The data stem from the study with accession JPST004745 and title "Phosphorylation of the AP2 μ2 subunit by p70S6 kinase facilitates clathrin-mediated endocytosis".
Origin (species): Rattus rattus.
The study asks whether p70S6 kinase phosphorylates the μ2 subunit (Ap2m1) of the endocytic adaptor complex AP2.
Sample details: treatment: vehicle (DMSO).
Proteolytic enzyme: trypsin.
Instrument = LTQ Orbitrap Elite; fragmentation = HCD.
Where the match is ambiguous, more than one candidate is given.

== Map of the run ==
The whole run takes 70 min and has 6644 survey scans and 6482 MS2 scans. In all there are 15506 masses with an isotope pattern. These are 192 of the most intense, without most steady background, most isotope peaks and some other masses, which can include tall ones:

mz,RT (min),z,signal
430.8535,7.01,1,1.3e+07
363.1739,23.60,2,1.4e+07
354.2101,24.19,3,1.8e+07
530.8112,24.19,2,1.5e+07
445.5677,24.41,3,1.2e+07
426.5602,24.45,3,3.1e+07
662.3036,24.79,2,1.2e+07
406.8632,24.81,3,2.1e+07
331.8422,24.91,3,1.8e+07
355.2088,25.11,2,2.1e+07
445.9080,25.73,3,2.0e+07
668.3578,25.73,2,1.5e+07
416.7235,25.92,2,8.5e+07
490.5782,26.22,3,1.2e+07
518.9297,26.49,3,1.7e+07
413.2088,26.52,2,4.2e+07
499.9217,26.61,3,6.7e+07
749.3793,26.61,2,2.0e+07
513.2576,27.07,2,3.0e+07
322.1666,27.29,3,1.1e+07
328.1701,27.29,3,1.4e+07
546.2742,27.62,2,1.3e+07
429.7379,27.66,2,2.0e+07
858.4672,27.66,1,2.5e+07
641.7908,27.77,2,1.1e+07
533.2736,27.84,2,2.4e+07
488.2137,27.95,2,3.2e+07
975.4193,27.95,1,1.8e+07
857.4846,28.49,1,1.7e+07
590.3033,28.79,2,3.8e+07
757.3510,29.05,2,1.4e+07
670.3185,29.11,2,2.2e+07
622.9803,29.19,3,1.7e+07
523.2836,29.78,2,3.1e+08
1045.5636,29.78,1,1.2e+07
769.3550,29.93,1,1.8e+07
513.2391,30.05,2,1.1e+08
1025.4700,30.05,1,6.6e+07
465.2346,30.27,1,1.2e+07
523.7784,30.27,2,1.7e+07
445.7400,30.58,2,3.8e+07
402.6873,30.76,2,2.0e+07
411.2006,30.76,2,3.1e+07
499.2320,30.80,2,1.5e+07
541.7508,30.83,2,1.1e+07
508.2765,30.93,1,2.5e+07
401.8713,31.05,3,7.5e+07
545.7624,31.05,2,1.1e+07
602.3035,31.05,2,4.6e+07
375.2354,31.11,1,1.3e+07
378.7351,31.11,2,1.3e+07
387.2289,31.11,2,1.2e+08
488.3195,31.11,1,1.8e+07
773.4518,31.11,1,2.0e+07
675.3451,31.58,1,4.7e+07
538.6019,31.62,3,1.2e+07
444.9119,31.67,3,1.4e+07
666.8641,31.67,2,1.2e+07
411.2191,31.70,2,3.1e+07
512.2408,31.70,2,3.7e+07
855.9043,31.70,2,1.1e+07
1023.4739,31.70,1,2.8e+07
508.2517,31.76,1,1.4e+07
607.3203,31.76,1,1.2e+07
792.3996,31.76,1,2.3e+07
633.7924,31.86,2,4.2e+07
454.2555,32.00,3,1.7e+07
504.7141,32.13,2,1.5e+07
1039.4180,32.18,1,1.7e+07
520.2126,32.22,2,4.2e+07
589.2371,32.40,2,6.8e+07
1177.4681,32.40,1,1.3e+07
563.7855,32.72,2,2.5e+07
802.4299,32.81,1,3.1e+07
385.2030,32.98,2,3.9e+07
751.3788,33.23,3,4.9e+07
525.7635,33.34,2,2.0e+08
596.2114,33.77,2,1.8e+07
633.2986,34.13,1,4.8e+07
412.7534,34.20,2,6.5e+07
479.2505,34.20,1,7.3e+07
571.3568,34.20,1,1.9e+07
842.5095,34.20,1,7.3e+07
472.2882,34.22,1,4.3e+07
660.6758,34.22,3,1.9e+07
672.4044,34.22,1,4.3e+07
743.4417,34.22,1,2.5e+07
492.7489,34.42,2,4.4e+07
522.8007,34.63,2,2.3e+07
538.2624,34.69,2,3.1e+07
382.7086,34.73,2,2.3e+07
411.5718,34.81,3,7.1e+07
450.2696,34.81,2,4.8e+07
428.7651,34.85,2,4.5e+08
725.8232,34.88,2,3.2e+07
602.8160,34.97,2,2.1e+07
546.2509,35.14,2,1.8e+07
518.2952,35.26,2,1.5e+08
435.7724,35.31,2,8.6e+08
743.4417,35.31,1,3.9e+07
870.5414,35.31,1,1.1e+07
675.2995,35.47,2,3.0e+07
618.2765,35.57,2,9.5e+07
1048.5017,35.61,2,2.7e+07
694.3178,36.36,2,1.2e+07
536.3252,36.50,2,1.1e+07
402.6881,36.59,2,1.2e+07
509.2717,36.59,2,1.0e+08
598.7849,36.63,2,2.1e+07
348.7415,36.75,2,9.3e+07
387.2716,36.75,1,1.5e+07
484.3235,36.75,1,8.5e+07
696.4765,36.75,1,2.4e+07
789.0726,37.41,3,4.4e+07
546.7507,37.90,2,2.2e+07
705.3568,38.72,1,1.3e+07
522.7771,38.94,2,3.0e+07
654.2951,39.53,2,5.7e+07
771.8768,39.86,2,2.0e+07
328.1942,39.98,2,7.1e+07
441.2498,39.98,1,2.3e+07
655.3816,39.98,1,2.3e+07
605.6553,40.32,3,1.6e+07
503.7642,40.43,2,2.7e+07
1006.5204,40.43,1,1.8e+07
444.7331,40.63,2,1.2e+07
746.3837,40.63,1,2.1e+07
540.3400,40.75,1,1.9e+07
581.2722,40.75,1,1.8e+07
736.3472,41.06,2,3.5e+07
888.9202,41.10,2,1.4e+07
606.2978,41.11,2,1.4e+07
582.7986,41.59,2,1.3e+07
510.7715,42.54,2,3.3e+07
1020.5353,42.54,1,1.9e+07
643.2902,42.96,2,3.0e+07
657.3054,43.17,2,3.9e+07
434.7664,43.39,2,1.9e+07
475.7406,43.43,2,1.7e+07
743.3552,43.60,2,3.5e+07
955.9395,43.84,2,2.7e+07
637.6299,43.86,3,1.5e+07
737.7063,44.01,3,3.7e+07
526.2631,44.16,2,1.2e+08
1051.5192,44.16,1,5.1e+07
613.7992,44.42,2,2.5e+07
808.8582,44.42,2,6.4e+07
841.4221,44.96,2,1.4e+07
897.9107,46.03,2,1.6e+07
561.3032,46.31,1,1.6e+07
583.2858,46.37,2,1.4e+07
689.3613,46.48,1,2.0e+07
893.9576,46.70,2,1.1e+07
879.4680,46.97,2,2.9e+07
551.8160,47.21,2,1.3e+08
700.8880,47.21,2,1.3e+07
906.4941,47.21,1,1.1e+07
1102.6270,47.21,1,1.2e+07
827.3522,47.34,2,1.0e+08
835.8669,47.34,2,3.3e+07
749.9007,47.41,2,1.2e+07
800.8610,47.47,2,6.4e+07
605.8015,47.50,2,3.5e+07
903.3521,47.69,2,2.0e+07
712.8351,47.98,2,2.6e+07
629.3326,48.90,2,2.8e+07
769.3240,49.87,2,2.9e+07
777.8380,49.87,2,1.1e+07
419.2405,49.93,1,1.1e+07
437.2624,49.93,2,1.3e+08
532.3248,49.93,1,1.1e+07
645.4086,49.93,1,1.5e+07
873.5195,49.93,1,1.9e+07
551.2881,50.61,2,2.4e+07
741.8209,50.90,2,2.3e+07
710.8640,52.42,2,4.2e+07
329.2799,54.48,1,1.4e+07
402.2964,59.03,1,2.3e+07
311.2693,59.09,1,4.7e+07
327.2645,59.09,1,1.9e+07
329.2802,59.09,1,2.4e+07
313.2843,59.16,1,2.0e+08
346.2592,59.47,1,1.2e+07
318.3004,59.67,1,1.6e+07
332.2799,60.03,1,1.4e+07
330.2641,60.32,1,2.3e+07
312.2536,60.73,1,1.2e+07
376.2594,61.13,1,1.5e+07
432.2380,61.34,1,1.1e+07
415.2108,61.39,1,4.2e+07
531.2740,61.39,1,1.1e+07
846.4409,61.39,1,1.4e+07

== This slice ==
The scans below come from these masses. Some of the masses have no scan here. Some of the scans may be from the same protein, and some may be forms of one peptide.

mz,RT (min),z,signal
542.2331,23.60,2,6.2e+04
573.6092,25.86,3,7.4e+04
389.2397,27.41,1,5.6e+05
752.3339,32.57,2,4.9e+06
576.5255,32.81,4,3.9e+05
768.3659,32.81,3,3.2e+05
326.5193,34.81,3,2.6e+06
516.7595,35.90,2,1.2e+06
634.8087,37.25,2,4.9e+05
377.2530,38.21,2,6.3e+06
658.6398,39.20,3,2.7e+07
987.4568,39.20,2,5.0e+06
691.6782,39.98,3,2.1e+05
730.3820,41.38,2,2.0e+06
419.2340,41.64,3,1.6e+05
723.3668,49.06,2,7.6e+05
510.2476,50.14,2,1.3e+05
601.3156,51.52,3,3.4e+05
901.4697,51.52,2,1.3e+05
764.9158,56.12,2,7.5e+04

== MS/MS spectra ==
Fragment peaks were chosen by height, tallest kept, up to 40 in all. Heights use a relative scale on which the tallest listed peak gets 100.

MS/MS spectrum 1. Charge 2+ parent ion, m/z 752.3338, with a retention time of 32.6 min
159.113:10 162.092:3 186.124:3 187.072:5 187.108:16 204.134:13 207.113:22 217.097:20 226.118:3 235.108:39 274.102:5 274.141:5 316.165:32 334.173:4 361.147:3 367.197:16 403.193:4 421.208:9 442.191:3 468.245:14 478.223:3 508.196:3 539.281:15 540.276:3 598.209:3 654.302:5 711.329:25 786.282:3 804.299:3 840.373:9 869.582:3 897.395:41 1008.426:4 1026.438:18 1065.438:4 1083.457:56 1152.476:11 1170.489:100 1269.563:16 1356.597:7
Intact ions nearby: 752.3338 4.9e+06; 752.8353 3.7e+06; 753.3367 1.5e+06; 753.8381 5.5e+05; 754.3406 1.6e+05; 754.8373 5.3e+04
Top hit: FSVSGEGEGDATYGK (0.99)
From: Green fluorescent protein (GFP, P42212, Aequorea victoria)
Peak annotations: 186.124 -> y2-H2O, 187.072 -> int. GE, 187.108 -> y2-NH3, 204.134 -> y2, 207.113 -> a2, 217.097 -> b2-H2O, 235.108 -> b2, 274.102 -> int. SGE, 274.141 -> int. SVS, 316.165 -> b3-H2O, 334.173 -> b3, 367.197 -> y3, 403.193 -> b4-H2O, 421.208 -> b4, 468.245 -> y4, 539.281 -> y5, 654.302 -> y6, 711.329 -> y7, 840.373 -> y8, 897.395 -> y9, 1008.426 -> y10-H2O, 1026.438 -> y10, 1065.438 -> y11-H2O, 1083.457 -> y11, 1152.476 -> y12-H2O, 1170.489 -> y12, 1269.563 -> y13, 1356.597 -> y14

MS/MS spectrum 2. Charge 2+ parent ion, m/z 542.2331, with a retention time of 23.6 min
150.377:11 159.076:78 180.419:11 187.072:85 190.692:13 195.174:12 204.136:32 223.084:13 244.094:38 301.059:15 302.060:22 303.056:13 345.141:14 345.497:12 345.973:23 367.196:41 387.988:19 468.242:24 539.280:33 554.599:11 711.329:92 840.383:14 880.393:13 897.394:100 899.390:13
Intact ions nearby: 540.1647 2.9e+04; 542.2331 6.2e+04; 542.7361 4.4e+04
Against scan 1, this peptide measures about 420.20 Da lighter. The peaks in common include that scan's y2, y3, y4, y5, y7, y8 and y9.
Top hit: GEGEGDATYGK (0.99)
From: Green fluorescent protein (GFP, P42212, Aequorea victoria)
Peak annotations: 159.076 -> a2, 187.072 -> b2, 204.136 -> y2, 244.094 -> b3, 345.141 -> int. GDAT, 367.196 -> y3, 468.242 -> y4, 539.280 -> y5, 711.329 -> y7, 840.383 -> y8, 897.394 -> y9

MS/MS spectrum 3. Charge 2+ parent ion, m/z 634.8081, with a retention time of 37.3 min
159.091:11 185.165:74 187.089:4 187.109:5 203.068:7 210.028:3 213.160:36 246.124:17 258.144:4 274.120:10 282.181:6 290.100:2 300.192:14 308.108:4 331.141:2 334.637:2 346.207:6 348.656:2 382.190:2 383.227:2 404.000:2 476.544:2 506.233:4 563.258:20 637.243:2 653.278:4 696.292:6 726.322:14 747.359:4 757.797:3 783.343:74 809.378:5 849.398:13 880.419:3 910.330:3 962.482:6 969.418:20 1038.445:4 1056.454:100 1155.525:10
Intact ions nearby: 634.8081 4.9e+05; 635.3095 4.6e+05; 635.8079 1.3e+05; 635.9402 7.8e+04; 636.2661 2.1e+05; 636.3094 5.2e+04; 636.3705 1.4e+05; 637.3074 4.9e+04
Top hit: IVSWGYGC[+57.0215]AQK (0.99)
From: Trypsin (P00761, Sus scrofa), a common contaminant
Peak annotations: 159.091 -> immonium W, 185.165 -> a2, 213.160 -> b2, 246.124 -> int. SW-CO, 258.144 -> y2-NH3, 274.120 -> int. SW, 282.181 -> b3-H2O, 300.192 -> b3, 331.141 -> int. SWG, 346.207 -> y3, 506.233 -> y4, 563.258 -> y5, 726.322 -> y6, 783.343 -> y7, 969.418 -> y8, 1038.445 -> y9-H2O, 1056.454 -> y9, 1155.525 -> y10

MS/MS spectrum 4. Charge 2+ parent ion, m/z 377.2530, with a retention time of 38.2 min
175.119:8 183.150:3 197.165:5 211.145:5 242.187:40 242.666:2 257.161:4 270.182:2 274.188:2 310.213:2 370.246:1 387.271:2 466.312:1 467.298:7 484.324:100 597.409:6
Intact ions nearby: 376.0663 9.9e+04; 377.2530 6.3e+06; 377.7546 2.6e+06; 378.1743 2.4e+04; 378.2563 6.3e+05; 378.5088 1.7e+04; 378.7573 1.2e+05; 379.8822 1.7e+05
Top hit: VGILT[-18.0106]LR (0.45); alternatively LGVLPVR (0.30); alternatively VGPLLVR (0.10)
Another sequence also explains some of the peaks.
From: THO complex subunit 5 homolog (Thoc5, Q68FX7, Rattus norvegicus), if the peptide is right
Peak annotations under the best match: 175.119 -> y1, 242.187 -> a3, 242.666 -> y4²⁺, 270.182 -> b3, 310.213 -> int. ILT[-18.0106], 466.312 -> y4-H2O, 467.298 -> y4-NH3, 484.324 -> y4, 597.409 -> y5

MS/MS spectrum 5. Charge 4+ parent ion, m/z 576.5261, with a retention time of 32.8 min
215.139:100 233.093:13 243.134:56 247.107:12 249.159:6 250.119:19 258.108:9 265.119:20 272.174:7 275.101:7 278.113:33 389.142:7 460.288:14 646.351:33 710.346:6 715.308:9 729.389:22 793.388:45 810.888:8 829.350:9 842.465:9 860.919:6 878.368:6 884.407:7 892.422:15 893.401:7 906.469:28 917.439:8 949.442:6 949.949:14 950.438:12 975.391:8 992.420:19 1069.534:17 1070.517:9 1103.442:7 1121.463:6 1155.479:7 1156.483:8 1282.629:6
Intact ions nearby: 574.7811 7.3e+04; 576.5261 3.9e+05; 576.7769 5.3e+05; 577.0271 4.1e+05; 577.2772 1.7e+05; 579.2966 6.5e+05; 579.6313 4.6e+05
Top hit: LEYNYNSHNVYIM[+15.9949]ADK[+57.0215]QK (0.65); alternatively LEYNYNSHNVYIM[+15.9949]ADKQK[+57.0215] (0.05)
Localization is not certain.
From: Green fluorescent protein (GFP, P42212, Aequorea victoria), if the peptide is right
Peak annotations under the best match: 215.139 -> a2, 243.134 -> b2, 250.119 -> int. YN-CO, 278.113 -> int. YN, 460.288 -> y3, 646.351 -> y5, 710.346 -> y11²⁺, 729.389 -> y6-CH4SO, 793.388 -> y6, 810.888 -> y13²⁺, 842.465 -> y7-CH4SO, 892.422 -> y14²⁺, 906.469 -> y7, 917.439 -> y15-CH4SO²⁺, 949.442 -> y15²⁺, 1069.534 -> y8, 1282.629 -> y10

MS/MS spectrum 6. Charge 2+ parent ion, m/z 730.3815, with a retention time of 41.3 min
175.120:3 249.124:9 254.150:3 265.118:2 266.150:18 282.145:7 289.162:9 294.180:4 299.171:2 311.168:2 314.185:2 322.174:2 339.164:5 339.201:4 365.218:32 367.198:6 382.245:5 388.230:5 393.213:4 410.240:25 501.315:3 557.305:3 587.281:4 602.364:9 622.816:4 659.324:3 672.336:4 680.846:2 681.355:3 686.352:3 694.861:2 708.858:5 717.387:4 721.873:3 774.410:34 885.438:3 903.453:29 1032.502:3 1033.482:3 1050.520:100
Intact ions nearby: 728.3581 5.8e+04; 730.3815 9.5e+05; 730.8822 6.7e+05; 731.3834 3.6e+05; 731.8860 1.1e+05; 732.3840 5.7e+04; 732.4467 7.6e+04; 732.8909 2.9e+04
Top hit: AE[-18.0106]VKFEGDTLVNR (0.85)
From: Green fluorescent protein (GFP, P42212, Aequorea victoria)
Peak annotations: 175.120 -> y1, 254.150 -> a3, 282.145 -> b3, 289.162 -> y2, 339.201 -> int. E[-18.0106]VK, 382.245 -> a4, 388.230 -> y3, 393.213 -> b4-NH3, 410.240 -> b4, 501.315 -> y4, 557.305 -> b5, 602.364 -> y5, 686.352 -> b6, 694.861 -> y12²⁺, 717.387 -> y6, 721.873 -> precursor-NH3²⁺, 774.410 -> y7, 885.438 -> y8-H2O, 903.453 -> y8, 1032.502 -> y9-H2O, 1050.520 -> y9

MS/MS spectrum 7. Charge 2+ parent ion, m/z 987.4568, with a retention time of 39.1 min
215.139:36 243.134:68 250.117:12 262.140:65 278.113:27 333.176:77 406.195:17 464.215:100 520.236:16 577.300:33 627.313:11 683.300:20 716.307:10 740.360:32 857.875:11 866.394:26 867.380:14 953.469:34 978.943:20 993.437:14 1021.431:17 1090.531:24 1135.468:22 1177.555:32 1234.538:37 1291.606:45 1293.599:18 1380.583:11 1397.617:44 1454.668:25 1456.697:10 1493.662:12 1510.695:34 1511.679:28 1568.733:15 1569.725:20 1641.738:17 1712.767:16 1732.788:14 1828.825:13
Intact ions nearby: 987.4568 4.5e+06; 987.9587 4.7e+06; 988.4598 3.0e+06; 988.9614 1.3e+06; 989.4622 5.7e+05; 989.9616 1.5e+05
Top hit: LEYNYNSHNVYIMADK (0.99)
From: Green fluorescent protein (GFP, P42212, Aequorea victoria)
Peak annotations: 215.139 -> a2, 243.134 -> b2, 250.117 -> int. YN-CO, 262.140 -> y2, 278.113 -> int. YN, 333.176 -> y3, 406.195 -> b3, 464.215 -> y4, 520.236 -> b4, 577.300 -> y5, 683.300 -> b5, 740.360 -> y6, 857.875 -> y14-NH3²⁺, 866.394 -> y14²⁺, 953.469 -> y8, 978.943 -> precursor-NH3²⁺, 993.437 -> a8, 1021.431 -> b8, 1090.531 -> y9, 1135.468 -> b9, 1177.555 -> y10, 1234.538 -> b10, 1291.606 -> y11, 1380.583 -> b11-NH3, 1397.617 -> b11, 1454.668 -> y12, 1493.662 -> b12-NH3, 1510.695 -> b12, 1568.733 -> y13, 1569.725 -> y13 isotope, 1641.738 -> b13, 1712.767 -> b14

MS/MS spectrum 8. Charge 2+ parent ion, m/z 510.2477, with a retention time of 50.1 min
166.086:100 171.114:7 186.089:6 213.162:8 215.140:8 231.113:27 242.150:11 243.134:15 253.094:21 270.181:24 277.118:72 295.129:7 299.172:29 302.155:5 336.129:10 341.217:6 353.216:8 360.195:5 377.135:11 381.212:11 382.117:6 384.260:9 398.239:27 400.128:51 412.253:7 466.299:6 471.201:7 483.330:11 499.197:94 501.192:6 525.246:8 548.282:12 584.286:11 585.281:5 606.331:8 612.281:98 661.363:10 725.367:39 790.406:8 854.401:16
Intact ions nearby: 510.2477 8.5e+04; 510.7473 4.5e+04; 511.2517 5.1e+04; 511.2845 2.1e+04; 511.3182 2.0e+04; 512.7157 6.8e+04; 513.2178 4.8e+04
Top hit: DHM[+15.9949]VLLEF (0.98)
From: Green fluorescent protein (GFP, P42212, Aequorea victoria)
Peak annotations: 166.086 -> y1, 213.162 -> int. VL, 215.140 -> int. LE-CO, 243.134 -> int. LE, 253.094 -> b2, 277.118 -> y2-H2O, 295.129 -> y2, 336.129 -> b3-CH4SO, 360.195 -> int. M[+15.9949]VL, 382.117 -> b3-H2O, 400.128 -> b3, 471.201 -> a4, 499.197 -> b4, 548.282 -> b5-CH4SO, 584.286 -> a5, 612.281 -> b5, 661.363 -> b6-CH4SO, 725.367 -> b6, 790.406 -> b7-CH4SO, 854.401 -> b7

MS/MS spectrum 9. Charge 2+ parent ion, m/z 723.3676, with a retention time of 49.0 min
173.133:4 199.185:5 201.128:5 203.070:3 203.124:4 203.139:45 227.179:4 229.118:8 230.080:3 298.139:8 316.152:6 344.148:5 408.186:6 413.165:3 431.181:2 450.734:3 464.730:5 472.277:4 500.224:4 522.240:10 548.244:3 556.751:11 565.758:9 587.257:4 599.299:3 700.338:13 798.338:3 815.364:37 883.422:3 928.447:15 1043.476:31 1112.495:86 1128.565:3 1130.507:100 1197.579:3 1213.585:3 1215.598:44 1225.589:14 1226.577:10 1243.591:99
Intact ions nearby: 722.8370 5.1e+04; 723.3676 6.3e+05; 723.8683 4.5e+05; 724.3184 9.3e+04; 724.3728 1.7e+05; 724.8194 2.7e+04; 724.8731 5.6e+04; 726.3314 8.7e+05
Top hit: DNNRSLDLDSIIA (0.99)
From: Keratin, type II cytoskeletal 1 (KRT1, P04264, Homo sapiens) (or a close relative), a common contaminant
Peak annotations: 203.139 -> y2, 229.118 -> int. LD, 230.080 -> b2, 298.139 -> int. SLD-H2O, 316.152 -> int. SLD, 344.148 -> int. DLD, 408.186 -> b7²⁺, 464.730 -> b8²⁺, 500.224 -> b4, 522.240 -> b9²⁺, 556.751 -> b10-H2O²⁺, 565.758 -> b10²⁺, 587.257 -> b5, 700.338 -> b6, 798.338 -> b7-NH3, 815.364 -> b7, 928.447 -> b8, 1043.476 -> b9, 1112.495 -> b10-H2O, 1130.507 -> b10, 1215.598 -> a11, 1225.589 -> b11-H2O, 1226.577 -> b11-NH3, 1243.591 -> b11

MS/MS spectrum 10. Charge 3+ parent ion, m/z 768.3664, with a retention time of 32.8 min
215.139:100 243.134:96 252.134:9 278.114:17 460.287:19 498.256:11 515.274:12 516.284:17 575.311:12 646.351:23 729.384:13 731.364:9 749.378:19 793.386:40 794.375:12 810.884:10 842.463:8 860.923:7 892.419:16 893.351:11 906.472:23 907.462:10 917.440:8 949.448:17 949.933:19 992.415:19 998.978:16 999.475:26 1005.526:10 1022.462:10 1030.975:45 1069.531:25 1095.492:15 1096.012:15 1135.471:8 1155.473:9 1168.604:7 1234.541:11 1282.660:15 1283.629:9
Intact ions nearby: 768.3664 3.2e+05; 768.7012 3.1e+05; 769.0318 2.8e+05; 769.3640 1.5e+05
Against scan 7, the neutral mass is about 329.18 Da heavier. Shared peaks include scan 7's b2, b9 and b10. Moved by the same mass, divided by the ion's charge: scan 7's y4 to 793.386 (y6 here), y5 to 906.472 (y7 here), y6 to 1069.531 (y8 here), y8 to 1282.660 (y10 here), y14²⁺ to 1030.975 (y16²⁺ here).
Top hit: LEYNYNSHNVYIM[+15.9949]ADK[+57.0215]QK (0.65); alternatively LEYNYNSHNVYIM[+15.9949]ADKQK[+57.0215] (0.05)
Localization is not certain.
From: Green fluorescent protein (GFP, P42212, Aequorea victoria), if the peptide is right
Peak annotations under the best match: 215.139 -> a2, 243.134 -> b2, 278.114 -> int. YN, 460.287 -> y3, 575.311 -> y4, 646.351 -> y5, 729.384 -> y6-CH4SO, 793.386 -> y6, 810.884 -> y13²⁺, 892.419 -> y14²⁺, 906.472 -> y7, 917.440 -> y15-CH4SO²⁺, 949.448 -> y15²⁺, 998.978 -> y16-CH4SO²⁺, 999.475 -> y16-CH4SO²⁺ isotope, 1022.462 -> y16-NH3²⁺, 1030.975 -> y16²⁺, 1069.531 -> y8, 1095.492 -> y17²⁺, 1135.471 -> b9, 1168.604 -> y9, 1234.541 -> b10, 1282.660 -> y10

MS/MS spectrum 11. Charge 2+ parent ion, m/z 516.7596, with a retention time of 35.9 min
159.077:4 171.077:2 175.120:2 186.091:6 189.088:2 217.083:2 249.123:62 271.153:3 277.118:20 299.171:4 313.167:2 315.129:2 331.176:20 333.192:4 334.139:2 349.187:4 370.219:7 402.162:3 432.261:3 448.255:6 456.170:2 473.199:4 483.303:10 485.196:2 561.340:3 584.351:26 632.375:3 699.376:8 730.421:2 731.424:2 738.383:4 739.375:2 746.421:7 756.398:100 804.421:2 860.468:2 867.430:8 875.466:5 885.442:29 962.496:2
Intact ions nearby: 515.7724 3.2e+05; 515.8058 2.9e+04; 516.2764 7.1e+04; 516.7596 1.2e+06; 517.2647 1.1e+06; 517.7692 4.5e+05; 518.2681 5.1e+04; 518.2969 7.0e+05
Top hit: no reliable match

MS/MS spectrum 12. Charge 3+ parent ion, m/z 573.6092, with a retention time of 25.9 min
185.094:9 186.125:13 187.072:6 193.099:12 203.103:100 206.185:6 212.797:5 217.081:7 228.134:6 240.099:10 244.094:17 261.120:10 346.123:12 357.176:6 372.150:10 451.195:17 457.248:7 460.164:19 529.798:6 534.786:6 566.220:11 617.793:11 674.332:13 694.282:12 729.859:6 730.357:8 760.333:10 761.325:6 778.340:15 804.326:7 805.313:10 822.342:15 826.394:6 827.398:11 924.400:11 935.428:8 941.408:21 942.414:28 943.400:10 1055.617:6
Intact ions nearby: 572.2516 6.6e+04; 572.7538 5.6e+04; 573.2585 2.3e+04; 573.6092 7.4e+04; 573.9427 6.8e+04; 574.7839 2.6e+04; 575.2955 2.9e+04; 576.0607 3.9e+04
Top hit: GGEQINK[+57.0215]IQQDSGC[+57.0215]K (0.75)
From: Far upstream element-binding protein 2 (Khsrp, Q99PF5, Rattus norvegicus), if the peptide is right
Peak annotations: 244.094 -> b3, 372.150 -> b4, 451.195 -> y4, 566.220 -> y5, 617.793 -> y10²⁺, 674.332 -> y11²⁺, 694.282 -> y6, 729.859 -> y12-NH3²⁺, 730.357 -> y12-NH3²⁺ isotope, 778.340 -> b14-NH3²⁺, 804.326 -> y7-H2O, 805.313 -> y7-NH3, 822.342 -> y7, 935.428 -> y8

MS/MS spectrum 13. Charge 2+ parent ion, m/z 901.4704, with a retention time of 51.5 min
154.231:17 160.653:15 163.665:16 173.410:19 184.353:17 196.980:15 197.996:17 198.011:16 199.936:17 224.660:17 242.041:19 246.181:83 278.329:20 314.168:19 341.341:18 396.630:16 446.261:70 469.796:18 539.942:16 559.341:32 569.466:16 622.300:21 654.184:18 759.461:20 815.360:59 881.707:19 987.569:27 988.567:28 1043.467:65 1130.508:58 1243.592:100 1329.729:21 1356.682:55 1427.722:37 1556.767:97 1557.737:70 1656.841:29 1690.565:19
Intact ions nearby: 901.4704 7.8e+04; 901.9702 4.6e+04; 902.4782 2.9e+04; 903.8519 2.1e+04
Compared with scan 9, this peptide measures about 356.21 Da heavier. Recurring here: that scan's b7, b9, b10 and b11. Shifted by that mass: that scan's y2 to 559.341 (y5 here).
Top hit: DNNRSLDLDSIIAEVK (0.90)
From: Keratin, type II cytoskeletal 1 (KRT1, P04264, Homo sapiens) (or a close relative), a common contaminant
Peak annotations: 246.181 -> y2, 314.168 -> int. IAE, 446.261 -> y4, 559.341 -> y5, 622.300 -> b11²⁺, 759.461 -> y7, 815.360 -> b7, 987.569 -> y9, 988.567 -> y9 isotope, 1043.467 -> b9, 1130.508 -> b10, 1243.592 -> b11, 1356.682 -> b12, 1427.722 -> b13, 1556.767 -> b14

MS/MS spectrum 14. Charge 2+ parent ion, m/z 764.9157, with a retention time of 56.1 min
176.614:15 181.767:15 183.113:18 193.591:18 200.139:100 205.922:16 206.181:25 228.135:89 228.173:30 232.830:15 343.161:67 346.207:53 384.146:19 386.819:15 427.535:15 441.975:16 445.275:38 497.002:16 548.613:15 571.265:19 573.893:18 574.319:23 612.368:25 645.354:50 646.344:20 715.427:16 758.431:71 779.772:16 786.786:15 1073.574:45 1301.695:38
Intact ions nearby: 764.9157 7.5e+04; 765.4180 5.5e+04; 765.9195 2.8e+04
Top hit: NLDLDSIIAEVKAQ (0.99)
From: Keratin, type II cytoskeletal 2 epidermal (KRT2, P35908, Homo sapiens) (or a close relative), a common contaminant
Peak annotations: 200.139 -> a2, 228.135 -> b2, 343.161 -> b3, 346.207 -> y3, 445.275 -> y4, 571.265 -> b5, 574.319 -> y5, 645.354 -> y6, 758.431 -> y7, 1073.574 -> y10, 1301.695 -> y12

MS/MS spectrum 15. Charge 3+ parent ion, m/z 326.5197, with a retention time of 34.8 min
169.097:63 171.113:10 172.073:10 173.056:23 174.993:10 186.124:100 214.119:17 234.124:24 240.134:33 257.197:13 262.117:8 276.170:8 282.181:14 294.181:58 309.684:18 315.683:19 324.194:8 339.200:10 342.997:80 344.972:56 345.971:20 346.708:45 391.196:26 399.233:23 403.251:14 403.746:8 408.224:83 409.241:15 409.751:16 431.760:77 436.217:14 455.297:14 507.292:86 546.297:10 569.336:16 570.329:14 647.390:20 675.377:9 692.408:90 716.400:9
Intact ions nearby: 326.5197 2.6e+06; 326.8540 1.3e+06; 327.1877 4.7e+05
Top hit: unassigned

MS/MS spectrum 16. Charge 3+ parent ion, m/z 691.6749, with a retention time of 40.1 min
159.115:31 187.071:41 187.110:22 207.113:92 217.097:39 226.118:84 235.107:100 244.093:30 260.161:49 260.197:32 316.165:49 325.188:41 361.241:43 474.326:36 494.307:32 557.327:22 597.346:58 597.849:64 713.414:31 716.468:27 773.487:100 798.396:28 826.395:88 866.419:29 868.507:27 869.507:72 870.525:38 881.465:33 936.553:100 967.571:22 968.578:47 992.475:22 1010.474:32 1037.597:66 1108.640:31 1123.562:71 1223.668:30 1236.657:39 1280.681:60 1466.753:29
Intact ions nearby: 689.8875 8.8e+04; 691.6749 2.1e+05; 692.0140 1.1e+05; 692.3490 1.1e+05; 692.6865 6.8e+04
Against scan 1, the neutral mass is about 569.35 Da heavier. The peaks in common include that scan's b2. Moved by the same mass: that scan's y2 to 773.487 (y6 here), y3 to 936.553 (y7 here), y4 to 1037.597 (y8 here), y5 to 1108.640 (y9 here), y6 to 1223.668 (y10 here).
Top hit: FSVSGEGEGDATYGK[+114.0317]LTLK (0.90)
From: Green fluorescent protein (GFP, P42212, Aequorea victoria)
Peak annotations: 159.115 -> int. SV-CO, 187.071 -> int. GE, 187.110 -> int. SV, 207.113 -> a2, 217.097 -> b2-H2O, 235.107 -> b2, 244.093 -> int. GEG, 260.197 -> y2, 316.165 -> b3-H2O, 361.241 -> y3, 474.326 -> y4, 716.468 -> y5, 773.487 -> y6, 798.396 -> y14²⁺, 936.553 -> y7, 1037.597 -> y8, 1108.640 -> y9, 1223.668 -> y10, 1280.681 -> y11, 1466.753 -> y13

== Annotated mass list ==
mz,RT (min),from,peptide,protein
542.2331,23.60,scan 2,GEGEGDATYGK,GFP
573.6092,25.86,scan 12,GGEQINK[+57.0215]IQQDSGC[+57.0215]K (uncertain),"Khsrp, if the peptide is right"
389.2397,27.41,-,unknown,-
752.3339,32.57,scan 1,FSVSGEGEGDATYGK,GFP
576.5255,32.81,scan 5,LEYNYNSHNVYIM[+15.9949]ADK[+57.0215]QK (uncertain),"GFP, if the peptide is right"
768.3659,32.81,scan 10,LEYNYNSHNVYIM[+15.9949]ADK[+57.0215]QK (uncertain),"GFP, if the peptide is right"
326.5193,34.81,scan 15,unknown,-
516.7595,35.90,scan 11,unknown,-
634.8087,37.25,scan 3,IVSWGYGC[+57.0215]AQK,"Trypsin (P00761) of Sus scrofa, a contaminant"
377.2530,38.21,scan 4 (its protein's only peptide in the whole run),VGILT[-18.0106]LR (only a guess),"Thoc5, if the peptide is right (rests on one peptide)"
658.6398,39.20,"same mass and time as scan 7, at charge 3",LEYNYNSHNVYIMADK,GFP
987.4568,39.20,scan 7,LEYNYNSHNVYIMADK,GFP
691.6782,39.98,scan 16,FSVSGEGEGDATYGK[+114.0317]LTLK,GFP
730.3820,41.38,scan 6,AE[-18.0106]VKFEGDTLVNR,GFP
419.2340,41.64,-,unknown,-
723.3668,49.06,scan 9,DNNRSLDLDSIIA,"KRT1 of Homo sapiens (or a close relative), a contaminant"
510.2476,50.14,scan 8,DHM[+15.9949]VLLEF,GFP
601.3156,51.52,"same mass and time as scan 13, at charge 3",DNNRSLDLDSIIAEVK,"KRT1 of Homo sapiens (or a close relative), a contaminant"
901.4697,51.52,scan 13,DNNRSLDLDSIIAEVK,"KRT1 of Homo sapiens (or a close relative), a contaminant"
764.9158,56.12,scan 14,NLDLDSIIAEVKAQ,"KRT2 of Homo sapiens (or a close relative), a contaminant"

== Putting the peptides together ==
- Scans 1, 2, 6, 7, 8 and 16: 6 peptides of Green fluorescent protein (GFP, P42212, Aequorea victoria). These scans cover residues 27-45, 110-122, 141-156 and 216-223 of its 238 residues. Scans 5 and 10 may belong here too.
- Scans 9 and 13: 2 peptides of Keratin, type II cytoskeletal 1 (KRT1, P04264, Homo sapiens), a common contaminant. These scans cover residues 340-355 of its 644 residues. Each could also come from a close relative.